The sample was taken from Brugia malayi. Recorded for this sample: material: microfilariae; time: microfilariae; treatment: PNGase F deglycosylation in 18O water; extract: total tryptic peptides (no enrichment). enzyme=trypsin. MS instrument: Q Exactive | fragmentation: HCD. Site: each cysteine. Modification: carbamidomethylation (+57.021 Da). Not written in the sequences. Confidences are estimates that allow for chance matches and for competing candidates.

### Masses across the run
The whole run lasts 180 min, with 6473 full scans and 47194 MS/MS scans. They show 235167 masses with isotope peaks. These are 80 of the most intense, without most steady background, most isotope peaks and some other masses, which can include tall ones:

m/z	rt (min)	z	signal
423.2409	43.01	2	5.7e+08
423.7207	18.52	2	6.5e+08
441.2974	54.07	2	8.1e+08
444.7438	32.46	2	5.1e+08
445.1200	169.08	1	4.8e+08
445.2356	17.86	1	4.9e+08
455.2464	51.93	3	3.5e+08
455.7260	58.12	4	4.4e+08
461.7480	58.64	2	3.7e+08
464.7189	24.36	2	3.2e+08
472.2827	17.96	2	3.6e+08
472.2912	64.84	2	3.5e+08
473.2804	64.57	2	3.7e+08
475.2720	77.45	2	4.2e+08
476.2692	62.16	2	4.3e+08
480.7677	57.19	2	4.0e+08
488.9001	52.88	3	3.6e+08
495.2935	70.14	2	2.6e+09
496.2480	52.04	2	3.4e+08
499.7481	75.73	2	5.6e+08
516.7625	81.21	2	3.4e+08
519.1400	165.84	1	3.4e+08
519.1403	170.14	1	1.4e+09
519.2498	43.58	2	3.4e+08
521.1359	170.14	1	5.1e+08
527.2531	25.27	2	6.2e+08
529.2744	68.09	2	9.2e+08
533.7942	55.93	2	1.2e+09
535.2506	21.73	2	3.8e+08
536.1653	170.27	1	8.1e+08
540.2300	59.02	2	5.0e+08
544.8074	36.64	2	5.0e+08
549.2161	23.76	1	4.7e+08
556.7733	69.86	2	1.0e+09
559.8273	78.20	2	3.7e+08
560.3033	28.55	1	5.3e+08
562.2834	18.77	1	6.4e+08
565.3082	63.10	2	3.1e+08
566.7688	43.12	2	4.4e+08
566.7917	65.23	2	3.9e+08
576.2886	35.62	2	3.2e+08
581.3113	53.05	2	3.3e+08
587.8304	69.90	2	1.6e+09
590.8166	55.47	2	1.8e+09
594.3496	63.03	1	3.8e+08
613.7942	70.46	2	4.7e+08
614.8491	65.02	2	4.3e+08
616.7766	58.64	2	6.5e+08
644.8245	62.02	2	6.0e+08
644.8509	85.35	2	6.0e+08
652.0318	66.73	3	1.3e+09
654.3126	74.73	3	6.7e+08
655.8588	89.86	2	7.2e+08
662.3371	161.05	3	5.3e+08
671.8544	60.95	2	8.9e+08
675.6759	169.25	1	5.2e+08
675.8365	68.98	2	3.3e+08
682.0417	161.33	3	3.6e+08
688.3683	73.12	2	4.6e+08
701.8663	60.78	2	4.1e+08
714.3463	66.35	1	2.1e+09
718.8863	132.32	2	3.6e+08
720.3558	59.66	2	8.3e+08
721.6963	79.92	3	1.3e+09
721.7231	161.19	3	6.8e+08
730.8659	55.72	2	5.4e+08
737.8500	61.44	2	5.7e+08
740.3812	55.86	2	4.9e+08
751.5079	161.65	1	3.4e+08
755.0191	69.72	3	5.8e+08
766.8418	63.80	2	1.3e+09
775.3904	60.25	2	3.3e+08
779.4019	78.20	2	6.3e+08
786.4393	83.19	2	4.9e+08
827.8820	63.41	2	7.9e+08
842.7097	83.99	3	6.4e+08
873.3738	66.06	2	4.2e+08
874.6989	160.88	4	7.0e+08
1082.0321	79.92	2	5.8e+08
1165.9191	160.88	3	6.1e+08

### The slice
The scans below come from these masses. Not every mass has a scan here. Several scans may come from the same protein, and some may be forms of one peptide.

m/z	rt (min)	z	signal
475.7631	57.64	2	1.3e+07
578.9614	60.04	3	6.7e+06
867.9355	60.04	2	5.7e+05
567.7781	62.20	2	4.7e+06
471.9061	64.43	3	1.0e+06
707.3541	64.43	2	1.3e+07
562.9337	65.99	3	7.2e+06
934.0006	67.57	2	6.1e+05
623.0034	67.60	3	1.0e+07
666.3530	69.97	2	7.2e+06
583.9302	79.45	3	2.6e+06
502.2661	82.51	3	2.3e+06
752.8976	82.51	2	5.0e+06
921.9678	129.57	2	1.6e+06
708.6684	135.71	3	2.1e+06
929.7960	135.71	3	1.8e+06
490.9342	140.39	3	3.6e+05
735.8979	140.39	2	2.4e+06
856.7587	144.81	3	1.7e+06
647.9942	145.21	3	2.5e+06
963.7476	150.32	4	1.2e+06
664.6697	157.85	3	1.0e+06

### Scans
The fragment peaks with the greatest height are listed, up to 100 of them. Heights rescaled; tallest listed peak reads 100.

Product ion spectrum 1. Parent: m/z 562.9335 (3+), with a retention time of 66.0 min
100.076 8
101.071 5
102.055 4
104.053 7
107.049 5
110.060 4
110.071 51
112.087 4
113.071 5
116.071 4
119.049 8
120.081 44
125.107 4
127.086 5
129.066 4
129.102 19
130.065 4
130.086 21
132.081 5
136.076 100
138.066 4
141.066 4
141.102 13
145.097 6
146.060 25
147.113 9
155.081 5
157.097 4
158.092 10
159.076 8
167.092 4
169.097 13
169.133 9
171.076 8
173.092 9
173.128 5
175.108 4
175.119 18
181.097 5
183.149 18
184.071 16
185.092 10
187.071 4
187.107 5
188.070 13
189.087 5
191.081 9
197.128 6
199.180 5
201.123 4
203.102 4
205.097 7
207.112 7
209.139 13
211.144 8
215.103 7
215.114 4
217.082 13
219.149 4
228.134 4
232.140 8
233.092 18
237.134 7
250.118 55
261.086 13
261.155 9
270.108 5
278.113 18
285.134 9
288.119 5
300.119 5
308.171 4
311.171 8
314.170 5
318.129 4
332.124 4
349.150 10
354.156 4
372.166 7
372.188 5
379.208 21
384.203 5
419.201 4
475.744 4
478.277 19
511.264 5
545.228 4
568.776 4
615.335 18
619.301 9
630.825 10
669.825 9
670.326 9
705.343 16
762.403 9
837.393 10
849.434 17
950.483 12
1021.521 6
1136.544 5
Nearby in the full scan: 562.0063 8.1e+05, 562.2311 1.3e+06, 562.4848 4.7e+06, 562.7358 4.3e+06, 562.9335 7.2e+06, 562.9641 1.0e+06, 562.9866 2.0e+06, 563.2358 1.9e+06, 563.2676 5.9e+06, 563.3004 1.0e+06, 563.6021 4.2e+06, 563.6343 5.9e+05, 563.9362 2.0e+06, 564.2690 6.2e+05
Interpretation: NYATTDATSFHVFGR
ID confidence: firm
From: BMA-EFTU-2 (bma-eftu-2, A0A1U7F448)
Peak labels: imm. Y (136.076), a(2) (250.118), imm. H (110.071), imm. F (120.081), y(3) (379.208), y(4) (478.277), b(2) (278.113), y(5) (615.335), y(1) (175.119), y(7) (849.434), y(13)^2+ (705.343), internal-HV-CO (209.139), b(2)-NH3 (261.086), internal-TD (217.082), y(8) (950.483), internal-TT-H2O (185.092), b(3) (349.150), y(1)-NH3 (158.092), y(6) (762.403), internal-AT (173.092), internal-FH (285.134), y(12)^2+ M+1 (670.326), y(12)^2+ (669.825), y(11)^2+ (619.301), y(2) (232.140), internal-TS-H2O (171.076), internal-DA-CO (159.076), internal-HV (237.134), internal-SFH (372.166), internal-FG (205.097), internal-AT-CO (145.097), y(9) (1021.521), internal-TDA-H2O (270.108), y(9)^2+ (511.264), internal-TDA (288.119), internal-FHV (384.203), internal-AT-H2O (155.081), y(10) (1136.544), internal-TS (189.087), internal-TTD-H2O (300.119), y(8)^2+ (475.744), internal-TT-CO (175.108), y(5)^2+ (308.171), internal-SFH-H2O (354.156), y(10)^2+ (568.776), internal-DA (187.071), imm. R-NH3 (112.087), y(2)-NH3 (215.114), internal-TT (203.102), internal-TTD (318.129), b(3)-NH3 (332.124)

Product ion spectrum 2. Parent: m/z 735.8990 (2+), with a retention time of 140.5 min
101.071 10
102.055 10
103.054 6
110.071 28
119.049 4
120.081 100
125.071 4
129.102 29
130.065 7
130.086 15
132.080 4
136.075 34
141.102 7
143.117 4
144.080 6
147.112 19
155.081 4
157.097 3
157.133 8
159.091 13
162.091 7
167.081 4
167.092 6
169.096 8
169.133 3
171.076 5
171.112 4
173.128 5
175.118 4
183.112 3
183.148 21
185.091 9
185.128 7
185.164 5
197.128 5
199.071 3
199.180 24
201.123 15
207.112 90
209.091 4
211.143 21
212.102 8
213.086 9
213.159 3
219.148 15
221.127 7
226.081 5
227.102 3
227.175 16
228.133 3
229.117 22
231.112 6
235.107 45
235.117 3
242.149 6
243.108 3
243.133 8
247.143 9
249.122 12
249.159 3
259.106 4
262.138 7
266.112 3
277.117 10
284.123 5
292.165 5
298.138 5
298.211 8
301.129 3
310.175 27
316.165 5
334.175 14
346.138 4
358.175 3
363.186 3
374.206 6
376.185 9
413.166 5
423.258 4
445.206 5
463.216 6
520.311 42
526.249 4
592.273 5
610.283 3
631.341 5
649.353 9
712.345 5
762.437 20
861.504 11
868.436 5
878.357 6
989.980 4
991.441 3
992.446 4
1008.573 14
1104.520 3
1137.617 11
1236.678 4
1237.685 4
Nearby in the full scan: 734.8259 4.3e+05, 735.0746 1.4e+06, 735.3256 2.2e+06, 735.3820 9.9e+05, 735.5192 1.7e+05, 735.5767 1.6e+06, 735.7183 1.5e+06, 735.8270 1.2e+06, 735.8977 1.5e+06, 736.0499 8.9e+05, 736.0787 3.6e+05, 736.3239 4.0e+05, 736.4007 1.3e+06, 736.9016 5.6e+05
Interpretation: SFVEFVLEPLYK
ID confidence: firm
From: BMA-EFTU-2 (bma-eftu-2, A0A1U7F448)
Peak labels: imm. F (120.081), a(2) (207.112), b(2) (235.107), y(4) (520.311), imm. Y (136.075), y(1)-H2O (129.102), y(2) (310.175), internal-VE (229.117), internal-PL (211.143), internal-PL-CO (183.148), y(6) (762.437), y(1) (147.112), internal-VE-CO (201.123), y(1)-NH3 (130.086), internal-FV-CO (219.148), y(8) (1008.573), b(3) (334.175), internal-EF-CO (249.122), y(7) (861.504), y(9) (1137.617), internal-EF (277.117), imm. E (102.055), internal-FV (247.143), internal-FVE (376.185), y(5) (649.353), internal-LE (243.133), b(4) (463.216), internal-PLY (374.206), internal-VL-CO (185.164), y(2)-H2O (292.165), y(5)-H2O (631.341), b(4)-H2O (445.206), b(3)-H2O (316.165), b(5)-H2O (592.273), internal-EF-H2O (259.106), y(10) M+1 (1237.685), y(3) (423.258), internal-EP-H2O (209.091), y(10) (1236.678), internal-EP (227.102), internal-VL (213.159), b(5) (610.283), internal-FVE-H2O (358.175)
Probably mixed in: ILALQTFANQLINSDHYDK/3 at m/z 735.38, with b(2) (227.175), y(2) (262.138), b(3) (298.211), y(7) (878.357), y(8) (991.441), y(9) (1104.520)

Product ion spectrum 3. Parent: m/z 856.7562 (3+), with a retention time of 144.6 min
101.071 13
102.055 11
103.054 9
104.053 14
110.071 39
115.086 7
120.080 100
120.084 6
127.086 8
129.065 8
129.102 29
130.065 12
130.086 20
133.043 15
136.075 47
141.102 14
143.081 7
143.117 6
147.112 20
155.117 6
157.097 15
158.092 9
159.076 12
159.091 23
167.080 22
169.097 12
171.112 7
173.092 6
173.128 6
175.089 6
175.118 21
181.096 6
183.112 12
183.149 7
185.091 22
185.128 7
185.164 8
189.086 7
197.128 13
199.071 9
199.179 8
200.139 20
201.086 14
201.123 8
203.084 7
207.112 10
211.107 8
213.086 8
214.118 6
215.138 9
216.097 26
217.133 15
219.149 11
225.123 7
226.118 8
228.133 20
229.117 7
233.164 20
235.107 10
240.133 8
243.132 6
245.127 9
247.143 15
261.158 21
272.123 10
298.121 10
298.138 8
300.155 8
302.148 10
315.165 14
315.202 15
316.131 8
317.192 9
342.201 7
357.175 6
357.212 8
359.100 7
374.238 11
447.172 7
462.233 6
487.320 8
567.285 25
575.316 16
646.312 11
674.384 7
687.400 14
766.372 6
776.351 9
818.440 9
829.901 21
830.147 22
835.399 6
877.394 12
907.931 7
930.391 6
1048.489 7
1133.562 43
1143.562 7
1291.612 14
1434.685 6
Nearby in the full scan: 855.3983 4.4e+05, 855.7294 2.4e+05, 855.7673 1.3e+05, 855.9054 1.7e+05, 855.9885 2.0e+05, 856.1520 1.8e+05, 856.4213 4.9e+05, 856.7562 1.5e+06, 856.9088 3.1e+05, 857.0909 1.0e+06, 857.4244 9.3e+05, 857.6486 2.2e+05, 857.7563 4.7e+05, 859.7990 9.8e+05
Interpretation: IFSQVVGDVDTCLPSMMAELNIK selected as M+1
ID confidence: good
From: BMA-EFTU-2 (bma-eftu-2, A0A1U7F448)
Peak labels: imm. F (120.080), y(10) (1133.562), y(1)-H2O (129.102), y(10)^2+ (567.285), b(2) (261.158), y(1) (147.112), y(1)-NH3 (130.086), a(2) (233.164), b(5) (575.316), imm. C(cam) (133.043), internal-SQV (315.165), y(6) (687.400), imm. M (104.053), imm. Q (101.071), imm. E (102.055), y(3) (374.238), internal-VGD (272.123), internal-PSM-H2O (298.121), y(7) (818.440), y(4) (487.320), internal-PSM (316.131), y(3)-NH3 (357.212), b(11)-H2O (1143.562), b(6) (674.384), internal-PSMM (447.172), internal-ELN (357.175), b(13) (1434.685), internal-FSQV (462.233)

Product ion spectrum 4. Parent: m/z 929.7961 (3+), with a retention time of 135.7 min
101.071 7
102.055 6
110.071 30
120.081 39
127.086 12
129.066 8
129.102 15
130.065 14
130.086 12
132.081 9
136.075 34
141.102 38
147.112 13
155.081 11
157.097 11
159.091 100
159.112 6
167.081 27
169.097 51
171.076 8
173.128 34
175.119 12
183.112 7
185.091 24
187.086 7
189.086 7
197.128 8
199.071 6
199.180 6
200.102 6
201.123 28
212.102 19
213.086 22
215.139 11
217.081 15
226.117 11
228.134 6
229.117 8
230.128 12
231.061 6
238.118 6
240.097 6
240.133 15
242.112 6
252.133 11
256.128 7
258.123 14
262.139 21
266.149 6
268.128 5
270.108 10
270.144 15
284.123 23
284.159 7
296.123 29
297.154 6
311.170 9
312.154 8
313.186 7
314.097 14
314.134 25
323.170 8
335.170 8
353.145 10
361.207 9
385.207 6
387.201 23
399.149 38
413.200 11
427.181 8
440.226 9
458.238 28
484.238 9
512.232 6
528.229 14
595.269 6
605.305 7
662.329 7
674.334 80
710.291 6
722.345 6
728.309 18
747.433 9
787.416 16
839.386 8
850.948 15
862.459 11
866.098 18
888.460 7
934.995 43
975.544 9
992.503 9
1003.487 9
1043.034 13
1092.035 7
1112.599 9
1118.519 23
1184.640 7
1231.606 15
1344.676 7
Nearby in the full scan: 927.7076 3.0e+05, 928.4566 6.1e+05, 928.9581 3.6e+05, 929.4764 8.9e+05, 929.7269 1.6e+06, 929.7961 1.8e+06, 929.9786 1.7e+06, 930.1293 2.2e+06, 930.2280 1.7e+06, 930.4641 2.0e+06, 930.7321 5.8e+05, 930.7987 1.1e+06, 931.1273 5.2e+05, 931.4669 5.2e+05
Interpretation: SIWAFGPDTTGPNVLLDDTLPSEVDK
ID confidence: firm
From: BMA-EFTU-2 (bma-eftu-2, A0A1U7F448)
Peak labels: imm. W (159.091), y(6) (674.334), imm. F (120.081), a(2) (173.128), internal-PDT-H2O (296.123), b(2) (201.123), b(4) (458.238), internal-PDT (314.134), b(3) (387.201), y(10) (1118.519), y(2) (262.139), y(7) (787.416), y(11) (1231.606), y(1)-H2O (129.102), internal-PSEVD (528.229), y(1) (147.112), y(1)-NH3 (130.086), internal-PSEV (413.200), internal-GPD (270.108), y(3) (361.207), y(9) (1003.487), internal-PNV (311.170), b(4)-H2O (440.226), y(8) (888.460), y(21)^2+ (1092.035), b(2)-H2O (183.112), y(12) (1344.676), b(6) (662.329), internal-TGP (256.128), b(5) (605.305), y(7)-H2O^2+ (385.207), internal-TGP-H2O (238.118), imm. E (102.055)
Probably mixed in: GSITSVQAIYVPADDLTDPAPATTFAHLDATTVLSR/4 at m/z 929.48, with y(1) (175.119), y(7) (747.433), y(8) (862.459), y(9) (975.544), y(10) (1112.599)

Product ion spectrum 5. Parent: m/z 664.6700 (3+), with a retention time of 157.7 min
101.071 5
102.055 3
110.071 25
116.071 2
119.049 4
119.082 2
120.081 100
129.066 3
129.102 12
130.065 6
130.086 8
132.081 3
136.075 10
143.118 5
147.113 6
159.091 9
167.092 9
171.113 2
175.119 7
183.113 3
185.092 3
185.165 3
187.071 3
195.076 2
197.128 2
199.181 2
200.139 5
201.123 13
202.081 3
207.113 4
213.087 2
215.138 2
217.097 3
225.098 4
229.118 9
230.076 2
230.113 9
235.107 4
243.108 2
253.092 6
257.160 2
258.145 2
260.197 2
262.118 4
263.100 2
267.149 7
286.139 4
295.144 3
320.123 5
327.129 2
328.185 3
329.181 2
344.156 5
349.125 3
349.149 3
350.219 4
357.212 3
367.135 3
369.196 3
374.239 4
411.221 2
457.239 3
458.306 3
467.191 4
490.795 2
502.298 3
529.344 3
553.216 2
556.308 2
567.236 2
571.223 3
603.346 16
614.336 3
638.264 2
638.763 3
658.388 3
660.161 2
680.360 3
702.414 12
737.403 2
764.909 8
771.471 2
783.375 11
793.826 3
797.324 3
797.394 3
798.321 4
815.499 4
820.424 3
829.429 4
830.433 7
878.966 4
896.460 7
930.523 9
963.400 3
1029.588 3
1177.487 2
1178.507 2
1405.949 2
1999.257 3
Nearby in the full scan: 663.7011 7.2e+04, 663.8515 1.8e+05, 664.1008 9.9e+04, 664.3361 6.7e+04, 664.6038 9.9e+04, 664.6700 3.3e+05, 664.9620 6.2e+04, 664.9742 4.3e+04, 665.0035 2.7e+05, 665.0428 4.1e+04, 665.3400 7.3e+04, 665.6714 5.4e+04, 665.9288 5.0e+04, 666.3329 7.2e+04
Interpretation: FFGDFNSFVDLVTQNIK selected as M+1
ID confidence: firm
From: BMA-EFTU-2 (bma-eftu-2, A0A1U7F448)
Peak labels: imm. F (120.081), y(5) (603.346), y(1)-H2O (129.102), y(6) (702.414), y(8) (930.523), y(1)-NH3 (130.086), a(2) (267.149), y(1) (147.113), internal-FGD (320.123), imm. Q (101.071), internal-TQN (344.156), b(4) (467.191), y(7) (815.499), b(7)-H2O M+1 (798.321), y(3) (374.239), y(9) (1029.588), y(12)-H2O^2+ (680.360), y(4) (502.298), y(14)^2+ (820.424), internal-VDL (328.185), b(2) (295.144), y(3)-NH3 (357.212), internal-FNS (349.149), internal-TQNI (457.239), b(7)-H2O (797.324), y(2) (260.197), internal-VTQ (329.181)

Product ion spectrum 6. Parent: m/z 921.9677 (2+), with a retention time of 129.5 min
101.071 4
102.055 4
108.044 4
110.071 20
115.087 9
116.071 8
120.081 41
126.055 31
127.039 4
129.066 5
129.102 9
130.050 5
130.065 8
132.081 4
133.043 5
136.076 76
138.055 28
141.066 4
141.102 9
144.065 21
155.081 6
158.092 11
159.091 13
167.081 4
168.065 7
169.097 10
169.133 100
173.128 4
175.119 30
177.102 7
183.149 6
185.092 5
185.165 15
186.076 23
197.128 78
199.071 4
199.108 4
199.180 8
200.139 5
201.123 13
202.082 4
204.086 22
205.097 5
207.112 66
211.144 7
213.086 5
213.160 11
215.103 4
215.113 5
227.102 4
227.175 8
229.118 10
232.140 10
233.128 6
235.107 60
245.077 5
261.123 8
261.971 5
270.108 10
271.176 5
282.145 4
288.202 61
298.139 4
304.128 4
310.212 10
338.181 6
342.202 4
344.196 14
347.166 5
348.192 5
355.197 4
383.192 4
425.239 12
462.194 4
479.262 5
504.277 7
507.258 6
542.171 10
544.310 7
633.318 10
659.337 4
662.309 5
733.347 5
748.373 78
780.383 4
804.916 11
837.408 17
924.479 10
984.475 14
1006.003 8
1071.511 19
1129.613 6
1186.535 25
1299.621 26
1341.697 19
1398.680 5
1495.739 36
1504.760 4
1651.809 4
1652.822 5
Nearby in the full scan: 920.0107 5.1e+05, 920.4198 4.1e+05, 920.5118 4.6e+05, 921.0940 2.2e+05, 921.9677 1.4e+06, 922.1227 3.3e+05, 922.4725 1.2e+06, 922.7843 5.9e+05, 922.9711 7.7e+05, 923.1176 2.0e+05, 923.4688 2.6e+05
Interpretation: AYIPVIDSFGFETDLR
ID confidence: firm
From: BMA-EFTU-2 (bma-eftu-2, A0A1U7F448)
Peak labels: internal-PV-CO (169.133), internal-PV (197.128), y(13)^2+ (748.373), imm. Y (136.076), a(2) (207.112), y(2) (288.202), b(2) (235.107), imm. F (120.081), y(13) (1495.739), y(1) (175.119), y(11) (1299.621), y(10) (1186.535), y(9) (1071.511), y(7) (837.408), internal-VI-CO (185.165), y(8) (984.475), internal-ID-CO (201.123), internal-PVID (425.239), y(1)-NH3 (158.092), y(14)^2+ (804.916), internal-VI (213.160), internal-ID (229.118), y(5) (633.318), internal-IPV (310.212), b(5) (544.310), internal-FG-CO (177.102), y(4) (504.277), internal-IP (211.144), internal-IP-CO (183.149), y(2)-NH3 (271.176), b(3) (348.192), y(12) (1398.680), internal-FG (205.097), y(6) (780.383), internal-PVIDSF (659.337), imm. E (102.055)

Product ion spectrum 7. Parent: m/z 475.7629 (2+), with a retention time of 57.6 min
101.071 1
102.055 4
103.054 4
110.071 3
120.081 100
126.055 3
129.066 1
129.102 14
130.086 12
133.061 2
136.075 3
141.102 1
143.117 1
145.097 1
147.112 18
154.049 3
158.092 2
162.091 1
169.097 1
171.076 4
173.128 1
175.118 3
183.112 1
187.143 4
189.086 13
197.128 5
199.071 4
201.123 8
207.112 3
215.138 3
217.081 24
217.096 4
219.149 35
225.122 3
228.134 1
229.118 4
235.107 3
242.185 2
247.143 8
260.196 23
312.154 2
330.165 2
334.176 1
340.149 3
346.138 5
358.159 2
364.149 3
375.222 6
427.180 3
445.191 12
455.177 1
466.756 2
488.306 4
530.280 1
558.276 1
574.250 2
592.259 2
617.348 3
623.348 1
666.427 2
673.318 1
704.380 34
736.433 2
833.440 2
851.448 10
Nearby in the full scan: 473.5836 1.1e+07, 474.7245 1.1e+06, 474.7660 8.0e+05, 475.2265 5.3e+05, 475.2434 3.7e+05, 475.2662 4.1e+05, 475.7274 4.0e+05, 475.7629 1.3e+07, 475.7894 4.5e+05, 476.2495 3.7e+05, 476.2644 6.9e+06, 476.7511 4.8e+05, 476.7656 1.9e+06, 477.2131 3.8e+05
Interpretation: VFSEIDIK
ID confidence: firm
From: BMA-EFTU-2 (bma-eftu-2, A0A1U7F448)
Peak labels: imm. F (120.081), a(2) (219.149), y(6) (704.380), internal-SE (217.081), y(2) (260.196), y(1) (147.112), y(1)-H2O (129.102), internal-SE-CO (189.086), internal-SEID (445.191), y(1)-NH3 (130.086), y(7) (851.448), b(2) (247.143), internal-ID-CO (201.123), y(3) (375.222), internal-FSE-H2O (346.138), internal-FS-H2O (217.096), y(4) (488.306), internal-ID (229.118), imm. E (102.055), internal-SE-H2O (199.071), internal-FS-CO (207.112), internal-FS (235.107), y(5) (617.348), internal-EID-H2O (340.149), internal-FSE (364.149), internal-SEI (330.165), y(2)-H2O (242.185), internal-SEI-H2O (312.154), y(7)-H2O (833.440), internal-EID (358.159), precursor-H2O^2+ (466.756), b(6)-H2O (673.318), b(3) (334.176)

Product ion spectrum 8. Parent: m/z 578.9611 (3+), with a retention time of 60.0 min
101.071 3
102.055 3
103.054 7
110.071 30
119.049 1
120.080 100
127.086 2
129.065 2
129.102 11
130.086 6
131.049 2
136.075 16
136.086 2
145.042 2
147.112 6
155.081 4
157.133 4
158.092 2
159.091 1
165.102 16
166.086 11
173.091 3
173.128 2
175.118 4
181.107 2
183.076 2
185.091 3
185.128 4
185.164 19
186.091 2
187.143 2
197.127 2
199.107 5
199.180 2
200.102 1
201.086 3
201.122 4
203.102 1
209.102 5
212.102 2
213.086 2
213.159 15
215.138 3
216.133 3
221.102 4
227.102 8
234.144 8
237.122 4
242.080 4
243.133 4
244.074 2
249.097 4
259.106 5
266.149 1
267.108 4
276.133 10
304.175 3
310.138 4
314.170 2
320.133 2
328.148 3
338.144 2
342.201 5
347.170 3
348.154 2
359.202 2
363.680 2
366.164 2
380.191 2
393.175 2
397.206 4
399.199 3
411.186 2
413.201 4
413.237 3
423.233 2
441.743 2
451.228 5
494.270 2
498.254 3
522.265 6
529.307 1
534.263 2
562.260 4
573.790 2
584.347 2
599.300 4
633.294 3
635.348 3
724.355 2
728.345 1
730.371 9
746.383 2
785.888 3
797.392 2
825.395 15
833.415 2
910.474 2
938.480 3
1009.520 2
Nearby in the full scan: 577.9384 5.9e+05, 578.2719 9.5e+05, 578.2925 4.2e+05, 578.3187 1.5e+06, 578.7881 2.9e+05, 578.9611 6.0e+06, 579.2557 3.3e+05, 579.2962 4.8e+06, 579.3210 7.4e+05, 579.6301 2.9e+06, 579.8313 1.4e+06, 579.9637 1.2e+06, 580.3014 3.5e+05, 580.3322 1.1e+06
Interpretation: FQALEHALPETTYSK
ID confidence: firm
From: BMA-EFTU-2 (bma-eftu-2, A0A1U7F448)
Peak labels: imm. F (120.080), imm. H (110.071), imm. Y (136.075), y(7) (825.395), y(1)-H2O (129.102), b(2) (276.133), y(13)^2+ (730.371), y(2) (234.144), internal-PE (227.102), y(1)-NH3 (130.086), y(1) (147.112), internal-HA (209.102), b(2)-NH3 (259.106), y(3)^2+ (199.107), internal-ALEH (451.228), internal-AL-CO (157.133), internal-EH-H2O (249.097), internal-PET-H2O (310.138), internal-EH (267.108), y(5) (599.300), y(7)^2+ (413.201), y(3) (397.206), internal-LE (243.133), internal-AL (185.128), y(8) (938.480), imm. E (102.055), internal-PET (328.148), imm. Q (101.071), b(7)^2+ (399.199), internal-TT-H2O (185.091), internal-LE-CO (215.138), y(2)-H2O (216.133), b(3) (347.170), y(4) (498.254), internal-ALE (314.170), internal-EHA (338.144), b(7) (797.392), internal-HA-CO (181.107), y(9) (1009.520), b(6)^2+ (363.680), y(10)^2+ (573.790), internal-TTY-H2O (348.154), internal-EHA-H2O (320.133), internal-LEH (380.191), internal-TTY (366.164), b(8) (910.474), y(6) (728.345), internal-QA (200.102), internal-TT (203.102)

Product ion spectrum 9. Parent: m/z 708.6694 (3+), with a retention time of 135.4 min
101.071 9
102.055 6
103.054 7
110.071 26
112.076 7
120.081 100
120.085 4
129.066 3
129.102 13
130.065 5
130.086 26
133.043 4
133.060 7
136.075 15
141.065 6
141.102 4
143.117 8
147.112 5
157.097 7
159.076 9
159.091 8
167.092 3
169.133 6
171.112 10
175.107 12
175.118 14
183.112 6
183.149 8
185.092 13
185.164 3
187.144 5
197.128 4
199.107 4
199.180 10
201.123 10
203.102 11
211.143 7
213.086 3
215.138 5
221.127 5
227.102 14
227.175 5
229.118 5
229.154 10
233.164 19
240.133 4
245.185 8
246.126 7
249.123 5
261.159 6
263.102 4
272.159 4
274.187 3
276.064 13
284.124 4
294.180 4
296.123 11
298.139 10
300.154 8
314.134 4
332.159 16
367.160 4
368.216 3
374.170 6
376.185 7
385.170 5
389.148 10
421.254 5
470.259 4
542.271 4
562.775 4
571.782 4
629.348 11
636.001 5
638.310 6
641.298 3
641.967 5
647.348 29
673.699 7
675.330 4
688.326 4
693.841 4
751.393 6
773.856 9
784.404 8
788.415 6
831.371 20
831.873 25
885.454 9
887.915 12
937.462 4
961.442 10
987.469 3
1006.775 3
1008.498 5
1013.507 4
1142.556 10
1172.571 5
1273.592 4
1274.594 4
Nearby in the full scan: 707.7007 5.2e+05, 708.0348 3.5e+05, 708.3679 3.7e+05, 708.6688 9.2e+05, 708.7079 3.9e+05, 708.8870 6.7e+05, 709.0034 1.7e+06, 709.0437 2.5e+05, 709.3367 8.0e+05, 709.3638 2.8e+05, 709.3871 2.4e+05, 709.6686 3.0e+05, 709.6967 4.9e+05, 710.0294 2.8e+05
Interpretation: TTFIDCLMEQTHPEFVR
ID confidence: firm
From: BMA-EFTU-2 (bma-eftu-2, A0A1U7F448)
Peak labels: imm. F (120.081), y(5) (647.348), imm. H (110.071), y(13)^2+ M+1 (831.873), y(13)^2+ (831.371), b(3)-H2O (332.159), y(1) (175.118), b(2)-H2O (185.092), a(2) (175.107), y(14)^2+ (887.915), b(2) (203.102), y(9) (1142.556), internal-IDC (389.148), y(15)^2+ (961.442), y(7) (885.454), imm. Q (101.071), y(12)^2+ (773.856), y(6) (784.404), internal-FID (376.185), imm. E (102.055), internal-LME (374.170), y(3) (421.254), y(8) (1013.507), imm. C(cam) (133.043), y(10) M+1 (1274.594), y(11)^2+ (693.841), y(10) (1273.592), y(9)^2+ (571.782), y(9)-H2O^2+ (562.775), y(15)^3+ (641.298), y(2) (274.187)

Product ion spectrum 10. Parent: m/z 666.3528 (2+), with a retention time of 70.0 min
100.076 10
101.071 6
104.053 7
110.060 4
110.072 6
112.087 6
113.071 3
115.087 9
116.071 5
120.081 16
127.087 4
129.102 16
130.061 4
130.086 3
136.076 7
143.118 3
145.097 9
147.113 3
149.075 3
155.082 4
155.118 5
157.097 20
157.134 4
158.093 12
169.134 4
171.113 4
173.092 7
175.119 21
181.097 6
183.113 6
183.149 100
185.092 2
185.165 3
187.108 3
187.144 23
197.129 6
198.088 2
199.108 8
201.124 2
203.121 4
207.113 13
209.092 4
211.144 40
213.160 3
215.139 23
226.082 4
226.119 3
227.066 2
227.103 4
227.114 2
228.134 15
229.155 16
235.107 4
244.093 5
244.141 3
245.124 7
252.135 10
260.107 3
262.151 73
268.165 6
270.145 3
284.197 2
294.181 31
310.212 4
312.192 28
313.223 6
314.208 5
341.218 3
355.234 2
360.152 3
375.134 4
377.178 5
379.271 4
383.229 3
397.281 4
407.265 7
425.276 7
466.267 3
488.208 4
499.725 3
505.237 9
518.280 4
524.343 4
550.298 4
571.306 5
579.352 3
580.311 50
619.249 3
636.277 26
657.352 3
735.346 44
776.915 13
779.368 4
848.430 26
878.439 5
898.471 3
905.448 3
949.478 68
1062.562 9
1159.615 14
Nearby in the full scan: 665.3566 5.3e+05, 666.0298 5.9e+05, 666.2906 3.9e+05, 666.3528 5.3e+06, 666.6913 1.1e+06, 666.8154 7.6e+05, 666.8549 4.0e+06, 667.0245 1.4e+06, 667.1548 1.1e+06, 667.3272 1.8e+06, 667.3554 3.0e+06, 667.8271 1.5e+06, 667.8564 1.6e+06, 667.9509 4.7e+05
Interpretation: ATPITIVMQDSR
ID confidence: firm
From: BMA-EFTU-2 (bma-eftu-2, A0A1U7F448)
Peak labels: internal-PI-CO (183.149), y(2) (262.151), y(8) (949.478), y(10)^2+ (580.311), y(6) (735.346), internal-PI (211.144), internal-TPI-H2O (294.181), internal-TPI (312.192), y(7) (848.430), y(5) (636.277), internal-IT-CO (187.144), internal-IT (215.139), y(1) (175.119), y(10) (1159.615), y(1)-NH3 (158.093), b(3)-H2O (252.135), y(4) (505.237), a(2) (145.097), y(9) (1062.562), internal-TP (199.108), internal-PITI (425.276), y(2)-NH3 (245.124), b(2) (173.092), imm. M (104.053), internal-IT-H2O (197.129), imm. R-NH3 (112.087), imm. Q (101.071), internal-TP-H2O (181.097), y(10)-H2O^2+ (571.306), internal-QD (244.093), y(3) (377.178), internal-TIV (314.208), internal-TP-CO (171.113), internal-MQD (375.134), b(2)-H2O (155.082), y(4)-NH3 (488.208), internal-PITIV (524.343), internal-MQ (260.107), b(6)-H2O (579.352), precursor-H2O^2+ (657.352), b(3) (270.145), b(5)-H2O (466.267), internal-IV (213.160), b(4) (383.229), y(5)-NH3 (619.249), y(3)-NH3 (360.152), y(2)-H2O (244.141), internal-IV-CO (185.165), a(4) (355.234)

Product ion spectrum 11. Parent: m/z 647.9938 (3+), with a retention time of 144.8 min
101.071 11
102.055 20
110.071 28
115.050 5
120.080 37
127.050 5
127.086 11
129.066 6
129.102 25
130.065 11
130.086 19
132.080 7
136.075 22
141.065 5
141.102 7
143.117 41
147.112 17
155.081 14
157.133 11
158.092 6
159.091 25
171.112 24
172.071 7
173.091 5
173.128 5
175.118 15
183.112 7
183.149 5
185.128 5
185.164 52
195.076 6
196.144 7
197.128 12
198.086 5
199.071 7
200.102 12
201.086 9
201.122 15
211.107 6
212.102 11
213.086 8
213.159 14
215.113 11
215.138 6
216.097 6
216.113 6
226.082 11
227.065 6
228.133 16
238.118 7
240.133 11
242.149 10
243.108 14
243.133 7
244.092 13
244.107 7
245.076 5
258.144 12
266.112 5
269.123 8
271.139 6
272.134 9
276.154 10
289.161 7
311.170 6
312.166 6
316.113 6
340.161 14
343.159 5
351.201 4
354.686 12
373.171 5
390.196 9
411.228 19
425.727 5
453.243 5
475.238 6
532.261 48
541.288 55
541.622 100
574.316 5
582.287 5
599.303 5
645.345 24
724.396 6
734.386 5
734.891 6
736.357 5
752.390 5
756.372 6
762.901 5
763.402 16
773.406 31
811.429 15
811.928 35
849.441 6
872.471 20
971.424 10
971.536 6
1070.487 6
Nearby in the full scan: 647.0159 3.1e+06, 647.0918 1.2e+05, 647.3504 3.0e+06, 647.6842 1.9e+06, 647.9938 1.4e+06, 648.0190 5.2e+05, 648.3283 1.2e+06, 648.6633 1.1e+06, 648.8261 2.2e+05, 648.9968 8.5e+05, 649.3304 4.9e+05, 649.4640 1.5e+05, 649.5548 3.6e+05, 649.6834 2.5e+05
Interpretation: GLAEDIENEVVQIGWNR
ID confidence: firm
From: BMA-EFTU-2 (bma-eftu-2, A0A1U7F448)
Peak labels: y(4) (532.261), a(2) (143.117), y(6) (773.406), imm. W (159.091), b(2) (171.112), y(5) (645.345), imm. E (102.055), y(7) (872.471), y(1) (175.118), imm. Q (101.071), b(3) (242.149), b(9) (971.424), y(2)-NH3 (272.134), y(2) (289.161), internal-AED (316.113), y(6)-NH3 (756.372), y(1)-NH3 (158.092), b(10) (1070.487), y(3) (475.238), y(8) (971.536), b(6) (599.303), internal-NEV (343.159)

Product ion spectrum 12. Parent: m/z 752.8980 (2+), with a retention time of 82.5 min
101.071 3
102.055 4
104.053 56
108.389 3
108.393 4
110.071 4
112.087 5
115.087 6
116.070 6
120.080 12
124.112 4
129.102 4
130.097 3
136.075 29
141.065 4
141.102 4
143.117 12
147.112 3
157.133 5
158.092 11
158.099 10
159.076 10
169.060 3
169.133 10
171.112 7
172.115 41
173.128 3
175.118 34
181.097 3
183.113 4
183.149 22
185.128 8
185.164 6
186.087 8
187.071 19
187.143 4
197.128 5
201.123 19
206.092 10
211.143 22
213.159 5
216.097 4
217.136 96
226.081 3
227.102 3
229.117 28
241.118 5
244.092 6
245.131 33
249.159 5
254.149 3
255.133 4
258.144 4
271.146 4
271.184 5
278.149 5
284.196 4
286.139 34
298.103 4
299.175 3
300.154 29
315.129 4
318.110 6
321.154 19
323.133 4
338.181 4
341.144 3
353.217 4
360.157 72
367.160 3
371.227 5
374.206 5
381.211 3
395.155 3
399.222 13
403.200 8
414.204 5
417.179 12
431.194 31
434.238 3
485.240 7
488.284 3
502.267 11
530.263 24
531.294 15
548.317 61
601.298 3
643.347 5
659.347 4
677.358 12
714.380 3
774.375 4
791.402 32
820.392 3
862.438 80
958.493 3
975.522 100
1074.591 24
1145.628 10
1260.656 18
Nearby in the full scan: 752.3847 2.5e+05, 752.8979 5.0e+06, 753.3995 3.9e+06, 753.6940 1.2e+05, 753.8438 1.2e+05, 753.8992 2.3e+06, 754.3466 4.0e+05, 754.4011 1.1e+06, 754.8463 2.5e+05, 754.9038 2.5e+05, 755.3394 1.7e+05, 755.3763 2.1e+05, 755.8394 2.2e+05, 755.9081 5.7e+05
Interpretation: MLDAVIANEPLYR
ID confidence: firm
From: BMA-EFTU-2 (bma-eftu-2, A0A1U7F448)
Peak labels: y(8) (975.522), a(2) (217.136), y(7) (862.438), b(3) (360.157), y(4) (548.317), imm. M (104.053), internal-DAV (286.139), y(1) (175.118), b(2) (245.131), y(6) (791.402), b(4) (431.194), imm. Y (136.075), internal-LDA (300.154), internal-LD (229.117), b(5) (530.263), y(9) (1074.591), internal-PL (211.143), internal-PL-CO (183.149), y(2)-NH3 (321.154), internal-DA (187.071), internal-LD-CO (201.123), y(11) (1260.656), y(4)-NH3 (531.294), internal-LDAV (399.222), y(5) (677.358), internal-AV-CO (143.117), a(5) (502.267), y(1)-NH3 (158.092), internal-DA-CO (159.076), y(10) (1145.628), a(4) (403.200), internal-AN (186.087), internal-IA (185.128), internal-AV (171.112), internal-NE (244.092), internal-VI-CO (185.164), b(6) (643.347), internal-IA-CO (157.133), imm. R-NH3 (112.087), internal-PLY (374.206), internal-VI (213.159), y(2) (338.181), internal-ANE (315.129), internal-AVI (284.196), internal-NE-CO (216.097), imm. E (102.055), y(6)-NH3 (774.375), internal-NEP-H2O (323.133), y(5)-H2O (659.347), y(3)-NH3 (434.238), internal-EP (227.102), internal-NEP (341.144), y(8)-NH3 (958.493), internal-NE-H2O (226.081), b(7) (714.380)

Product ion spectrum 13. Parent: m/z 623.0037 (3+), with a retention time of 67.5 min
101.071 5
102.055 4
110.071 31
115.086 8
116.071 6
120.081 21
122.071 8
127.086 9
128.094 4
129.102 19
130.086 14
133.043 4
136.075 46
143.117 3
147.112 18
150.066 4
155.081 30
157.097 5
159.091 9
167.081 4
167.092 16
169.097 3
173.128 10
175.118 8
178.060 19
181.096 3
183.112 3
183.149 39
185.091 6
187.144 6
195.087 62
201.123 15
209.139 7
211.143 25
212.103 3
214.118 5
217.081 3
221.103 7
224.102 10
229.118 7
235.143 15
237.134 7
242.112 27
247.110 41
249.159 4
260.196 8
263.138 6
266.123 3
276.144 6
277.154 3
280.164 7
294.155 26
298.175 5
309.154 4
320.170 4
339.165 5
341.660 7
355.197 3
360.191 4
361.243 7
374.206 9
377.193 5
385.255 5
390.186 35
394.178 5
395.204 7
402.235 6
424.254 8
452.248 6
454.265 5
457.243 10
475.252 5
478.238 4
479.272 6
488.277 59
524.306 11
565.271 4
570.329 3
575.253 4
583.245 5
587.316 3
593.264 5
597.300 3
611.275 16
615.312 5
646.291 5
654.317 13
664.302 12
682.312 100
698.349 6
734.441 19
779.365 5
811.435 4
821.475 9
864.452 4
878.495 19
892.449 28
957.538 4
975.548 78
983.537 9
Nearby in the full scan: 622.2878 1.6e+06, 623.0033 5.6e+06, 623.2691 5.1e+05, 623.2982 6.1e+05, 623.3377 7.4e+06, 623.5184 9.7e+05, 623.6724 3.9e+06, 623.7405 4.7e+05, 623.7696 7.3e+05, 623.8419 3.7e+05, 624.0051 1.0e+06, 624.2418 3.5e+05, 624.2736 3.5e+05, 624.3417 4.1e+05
Interpretation: GHVTTDAPIPGSPLYTIK
ID confidence: firm
From: BMA-EFTU-2 (bma-eftu-2, A0A1U7F448)
Peak labels: b(7) (682.312), y(9) (975.548), b(2) (195.087), y(9)^2+ (488.277), imm. Y (136.075), internal-PI-CO (183.149), b(8)^2+ (390.186), imm. H (110.071), internal-PG (155.081), b(9) (892.449), internal-PGS (242.112), b(3) (294.155), internal-PI (211.143), y(1)-H2O (129.102), y(6) (734.441), y(8) (878.495), y(1) (147.112), b(6) (611.275), a(2) (167.092), internal-VT (201.123), y(1)-NH3 (130.086), a(7) (654.317), b(7)-H2O (664.302), y(4) (524.306), internal-VT-CO (173.128), internal-PGS-H2O (224.102), internal-PLY (374.206), y(7) (821.475), internal-PG-CO (127.086), y(2) (260.196), internal-HV (237.134), b(7)^2+ (341.660), y(3) (361.243), b(4) (395.204), internal-SPL-H2O (280.164), internal-HV-CO (209.139), b(3)-H2O (276.144), y(9)-H2O^2+ (479.272), internal-PIPGS (452.248), internal-SP (185.091), y(7)-H2O^2+ (402.235), internal-SP-CO (157.097), internal-SPL (298.175), internal-PLYT (475.252), b(6)-H2O (593.264), internal-PGSP (339.165), b(4)-H2O (377.193), b(8) (779.365), internal-PGSPLY (615.312), internal-SP-H2O (167.081), b(5)-H2O (478.238), internal-LY-CO (249.159), a(9) (864.452), y(9)-H2O (957.538), internal-LY (277.154), internal-TD (217.081), internal-VT-H2O (183.112), internal-IPGS (355.197), internal-AP (169.097)

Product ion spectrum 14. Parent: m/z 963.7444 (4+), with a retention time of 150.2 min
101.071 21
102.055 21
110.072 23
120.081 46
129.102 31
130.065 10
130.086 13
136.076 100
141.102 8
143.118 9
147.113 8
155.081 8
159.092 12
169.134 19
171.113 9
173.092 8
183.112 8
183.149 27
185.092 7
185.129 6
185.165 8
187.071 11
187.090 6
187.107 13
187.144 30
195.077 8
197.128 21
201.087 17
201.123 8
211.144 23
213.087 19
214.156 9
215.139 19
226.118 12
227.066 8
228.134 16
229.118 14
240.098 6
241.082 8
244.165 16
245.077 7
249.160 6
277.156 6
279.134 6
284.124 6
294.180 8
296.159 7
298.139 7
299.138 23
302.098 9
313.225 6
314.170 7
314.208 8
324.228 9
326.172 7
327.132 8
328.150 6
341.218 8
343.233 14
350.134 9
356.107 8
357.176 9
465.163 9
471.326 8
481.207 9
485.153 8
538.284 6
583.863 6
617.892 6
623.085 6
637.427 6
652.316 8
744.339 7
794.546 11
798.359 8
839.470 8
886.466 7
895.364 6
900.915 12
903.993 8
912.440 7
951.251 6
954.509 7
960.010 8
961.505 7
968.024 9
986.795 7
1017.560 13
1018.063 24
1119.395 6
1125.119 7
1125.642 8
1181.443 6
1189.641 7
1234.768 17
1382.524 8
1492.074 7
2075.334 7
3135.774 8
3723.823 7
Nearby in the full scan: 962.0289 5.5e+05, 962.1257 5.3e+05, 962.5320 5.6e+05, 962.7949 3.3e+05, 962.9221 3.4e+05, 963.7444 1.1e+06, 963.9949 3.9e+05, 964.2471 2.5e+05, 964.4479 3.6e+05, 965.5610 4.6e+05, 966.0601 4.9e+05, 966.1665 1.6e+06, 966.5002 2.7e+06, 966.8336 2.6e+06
Interpretation: YYATAVEIYGEDVETIVQEEDAQPLTEPIIKPVK selected as M+1
ID confidence: good
From: BMA-EFTU-2 (bma-eftu-2, A0A1U7F448)
Peak labels: imm. Y (136.076), y(1)-H2O (129.102), y(18)^2+ M+1 (1018.063), a(2) (299.138), imm. Q (101.071), imm. E (102.055), y(11) (1234.768), y(3) (343.233), y(18)^2+ (1017.560), y(1)-NH3 (130.086), y(7) (794.546), y(17)^2+ (968.024), internal-YGE (350.134), b(4)-H2O (481.207), internal-GED (302.098), internal-PII (324.228), internal-YGED (465.163), internal-VQE (357.176), internal-IVQ (341.218), y(15)^2+ (839.470), y(16)^2+ (903.993), y(1) (147.113), b(7) (798.359), b(2) (327.132), y(4) (471.326), internal-TIV (314.208), internal-TEP (328.150), y(11)^2+ (617.892), internal-PLTEP (538.284)

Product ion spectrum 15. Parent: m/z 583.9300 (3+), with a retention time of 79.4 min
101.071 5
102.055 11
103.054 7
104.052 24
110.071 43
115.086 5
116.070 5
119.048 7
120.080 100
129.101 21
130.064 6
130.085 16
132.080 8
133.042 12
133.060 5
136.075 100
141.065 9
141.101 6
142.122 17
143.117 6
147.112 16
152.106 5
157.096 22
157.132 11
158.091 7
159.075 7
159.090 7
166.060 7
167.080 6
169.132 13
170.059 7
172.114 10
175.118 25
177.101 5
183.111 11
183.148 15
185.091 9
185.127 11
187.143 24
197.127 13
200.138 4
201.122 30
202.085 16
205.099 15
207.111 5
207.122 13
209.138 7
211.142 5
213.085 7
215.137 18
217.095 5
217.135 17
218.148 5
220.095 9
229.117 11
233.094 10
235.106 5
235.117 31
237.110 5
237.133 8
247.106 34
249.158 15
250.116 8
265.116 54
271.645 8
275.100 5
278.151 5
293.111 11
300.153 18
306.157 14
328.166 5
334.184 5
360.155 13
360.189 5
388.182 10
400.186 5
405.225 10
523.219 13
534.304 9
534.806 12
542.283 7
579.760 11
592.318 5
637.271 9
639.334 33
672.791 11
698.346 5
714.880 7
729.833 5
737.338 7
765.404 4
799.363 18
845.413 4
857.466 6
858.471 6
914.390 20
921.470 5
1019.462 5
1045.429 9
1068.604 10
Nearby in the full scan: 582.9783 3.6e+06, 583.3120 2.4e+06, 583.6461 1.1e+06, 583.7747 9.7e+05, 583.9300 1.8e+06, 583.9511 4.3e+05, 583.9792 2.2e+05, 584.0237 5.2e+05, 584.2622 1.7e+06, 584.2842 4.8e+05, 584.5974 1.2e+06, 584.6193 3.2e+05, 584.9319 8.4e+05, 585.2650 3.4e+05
Interpretation: EYLADLMDCPHVMR
ID confidence: firm
From: BMA-EFTU-2 (bma-eftu-2, A0A1U7F448)
Peak labels: imm. Y (136.075), a(2) (265.116), imm. H (110.071), y(5) (639.334), y(1) (175.118), imm. M (104.052), y(7) (914.390), y(6) (799.363), internal-LAD (300.153), y(2) (306.157), y(8)^2+ (523.219), internal-DLM (360.155), imm. C(cam) (133.042), b(2) (293.111), y(11)^2+ (672.791), a(1) (102.055), y(9)^2+ (579.760), b(3)-H2O (388.182), y(3) (405.225), y(10)^2+ (637.271), y(8) (1045.429), y(4)^2+ (271.645), y(4) (542.283), y(1)-NH3 (158.091), y(6)^2+ (400.186), internal-PHV (334.184), b(2)-H2O (275.100)

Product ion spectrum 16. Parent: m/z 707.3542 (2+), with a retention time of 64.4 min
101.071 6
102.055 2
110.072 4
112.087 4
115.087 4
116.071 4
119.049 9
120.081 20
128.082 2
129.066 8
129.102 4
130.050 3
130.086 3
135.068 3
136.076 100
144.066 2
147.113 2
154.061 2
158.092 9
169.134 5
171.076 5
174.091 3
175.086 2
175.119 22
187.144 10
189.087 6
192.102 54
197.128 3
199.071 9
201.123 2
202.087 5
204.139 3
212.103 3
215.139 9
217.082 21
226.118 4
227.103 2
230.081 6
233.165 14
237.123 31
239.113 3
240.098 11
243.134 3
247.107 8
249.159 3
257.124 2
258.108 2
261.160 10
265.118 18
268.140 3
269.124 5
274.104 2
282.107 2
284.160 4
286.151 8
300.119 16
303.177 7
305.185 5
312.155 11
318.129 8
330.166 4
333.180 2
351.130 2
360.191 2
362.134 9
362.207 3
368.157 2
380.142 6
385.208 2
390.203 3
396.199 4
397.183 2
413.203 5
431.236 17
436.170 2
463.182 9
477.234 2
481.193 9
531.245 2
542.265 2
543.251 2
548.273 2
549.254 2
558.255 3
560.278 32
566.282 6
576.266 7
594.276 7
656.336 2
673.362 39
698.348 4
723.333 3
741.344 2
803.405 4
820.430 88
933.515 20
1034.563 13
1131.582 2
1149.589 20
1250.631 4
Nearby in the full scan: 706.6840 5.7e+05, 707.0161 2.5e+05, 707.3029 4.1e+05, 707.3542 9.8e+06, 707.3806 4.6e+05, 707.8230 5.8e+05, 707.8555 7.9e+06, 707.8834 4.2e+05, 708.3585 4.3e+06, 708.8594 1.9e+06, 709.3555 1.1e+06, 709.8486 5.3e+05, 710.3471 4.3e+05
Interpretation: YTDTLFIEQQR
ID confidence: firm
From: BMA-EFTU-2 (bma-eftu-2, A0A1U7F448)
Peak labels: imm. Y (136.076), y(6) (820.430), y(5) (673.362), y(4) (560.278), a(2) (237.123), y(1) (175.119), internal-TD (217.082), y(9) (1149.589), imm. F (120.081), y(7) (933.515), b(2) (265.118), y(3) (431.236), internal-TDT-H2O (300.119), internal-LF-CO (233.165), y(8) (1034.563), internal-DTL-H2O (312.155), internal-EQ-H2O (240.098), internal-TL-CO (187.144), internal-LF (261.160), b(4) (481.193), y(1)-NH3 (158.092), b(3)-H2O (362.134), b(4)-H2O (463.182), internal-TL (215.139), internal-TD-H2O (199.071), internal-TDT (318.129), y(2)-NH3 (286.151), b(2)-H2O (247.107), y(2) (303.177), b(5) (594.276), b(5)-H2O (576.266), imm. Q (101.071), b(3) (380.142), internal-TD-CO (189.087), a(5) (566.282), internal-DTL (330.166), y(10) (1250.631), precursor-H2O^2+ (698.348), imm. R-NH3 (112.087), y(6)-NH3 (803.405), internal-IE (243.134), internal-TLF (362.207), b(6)-H2O (723.333), internal-TL-H2O (197.128), internal-FIE (390.203), y(5)-NH3 (656.336), y(4)-H2O (542.265), internal-EQ (258.108), b(6) (741.344), internal-DTLF (477.234), y(9)-H2O (1131.582), internal-QQ (257.124), y(4)-NH3 (543.251), imm. E (102.055)

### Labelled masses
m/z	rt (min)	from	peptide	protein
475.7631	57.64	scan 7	VFSEIDIK	bma-eftu-2
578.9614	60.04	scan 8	FQALEHALPETTYSK	bma-eftu-2
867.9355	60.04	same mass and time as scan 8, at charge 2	FQALEHALPETTYSK	bma-eftu-2
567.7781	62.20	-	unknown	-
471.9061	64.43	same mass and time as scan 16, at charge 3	YTDTLFIEQQR	bma-eftu-2
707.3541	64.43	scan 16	YTDTLFIEQQR	bma-eftu-2
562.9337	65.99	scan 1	NYATTDATSFHVFGR	bma-eftu-2
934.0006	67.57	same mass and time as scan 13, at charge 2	GHVTTDAPIPGSPLYTIK	bma-eftu-2
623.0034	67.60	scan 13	GHVTTDAPIPGSPLYTIK	bma-eftu-2
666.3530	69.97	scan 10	ATPITIVMQDSR	bma-eftu-2
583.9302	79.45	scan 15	EYLADLMDCPHVMR	bma-eftu-2
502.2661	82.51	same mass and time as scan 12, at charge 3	MLDAVIANEPLYR	bma-eftu-2
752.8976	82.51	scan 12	MLDAVIANEPLYR	bma-eftu-2
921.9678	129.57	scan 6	AYIPVIDSFGFETDLR	bma-eftu-2
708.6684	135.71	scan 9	TTFIDCLMEQTHPEFVR	bma-eftu-2
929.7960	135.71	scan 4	SIWAFGPDTTGPNVLLDDTLPSEVDK	bma-eftu-2
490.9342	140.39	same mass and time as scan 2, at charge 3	SFVEFVLEPLYK	bma-eftu-2
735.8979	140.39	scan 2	SFVEFVLEPLYK	bma-eftu-2
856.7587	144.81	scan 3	IFSQVVGDVDTCLPSMMAELNIK selected as M+1	bma-eftu-2
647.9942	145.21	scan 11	GLAEDIENEVVQIGWNR	bma-eftu-2
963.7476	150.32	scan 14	YYATAVEIYGEDVETIVQEEDAQPLTEPIIKPVK selected as M+1	bma-eftu-2
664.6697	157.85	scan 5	FFGDFNSFVDLVTQNIK selected as M+1	bma-eftu-2

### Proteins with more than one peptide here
- Scans 1, 2, 3, 4, 5, 6, 7, 8, 9, 10, 11, 12, 13, 14, 15 and 16: 16 peptides of BMA-EFTU-2 (bma-eftu-2, A0A1U7F448). These scans cover residues 69-102, 106-134, 147-163, 171-181, 187-198, 373-407, 428-444, 486-500, 652-659, 700-716, 736-761, 796-808 and 860-893 of its 978 residues.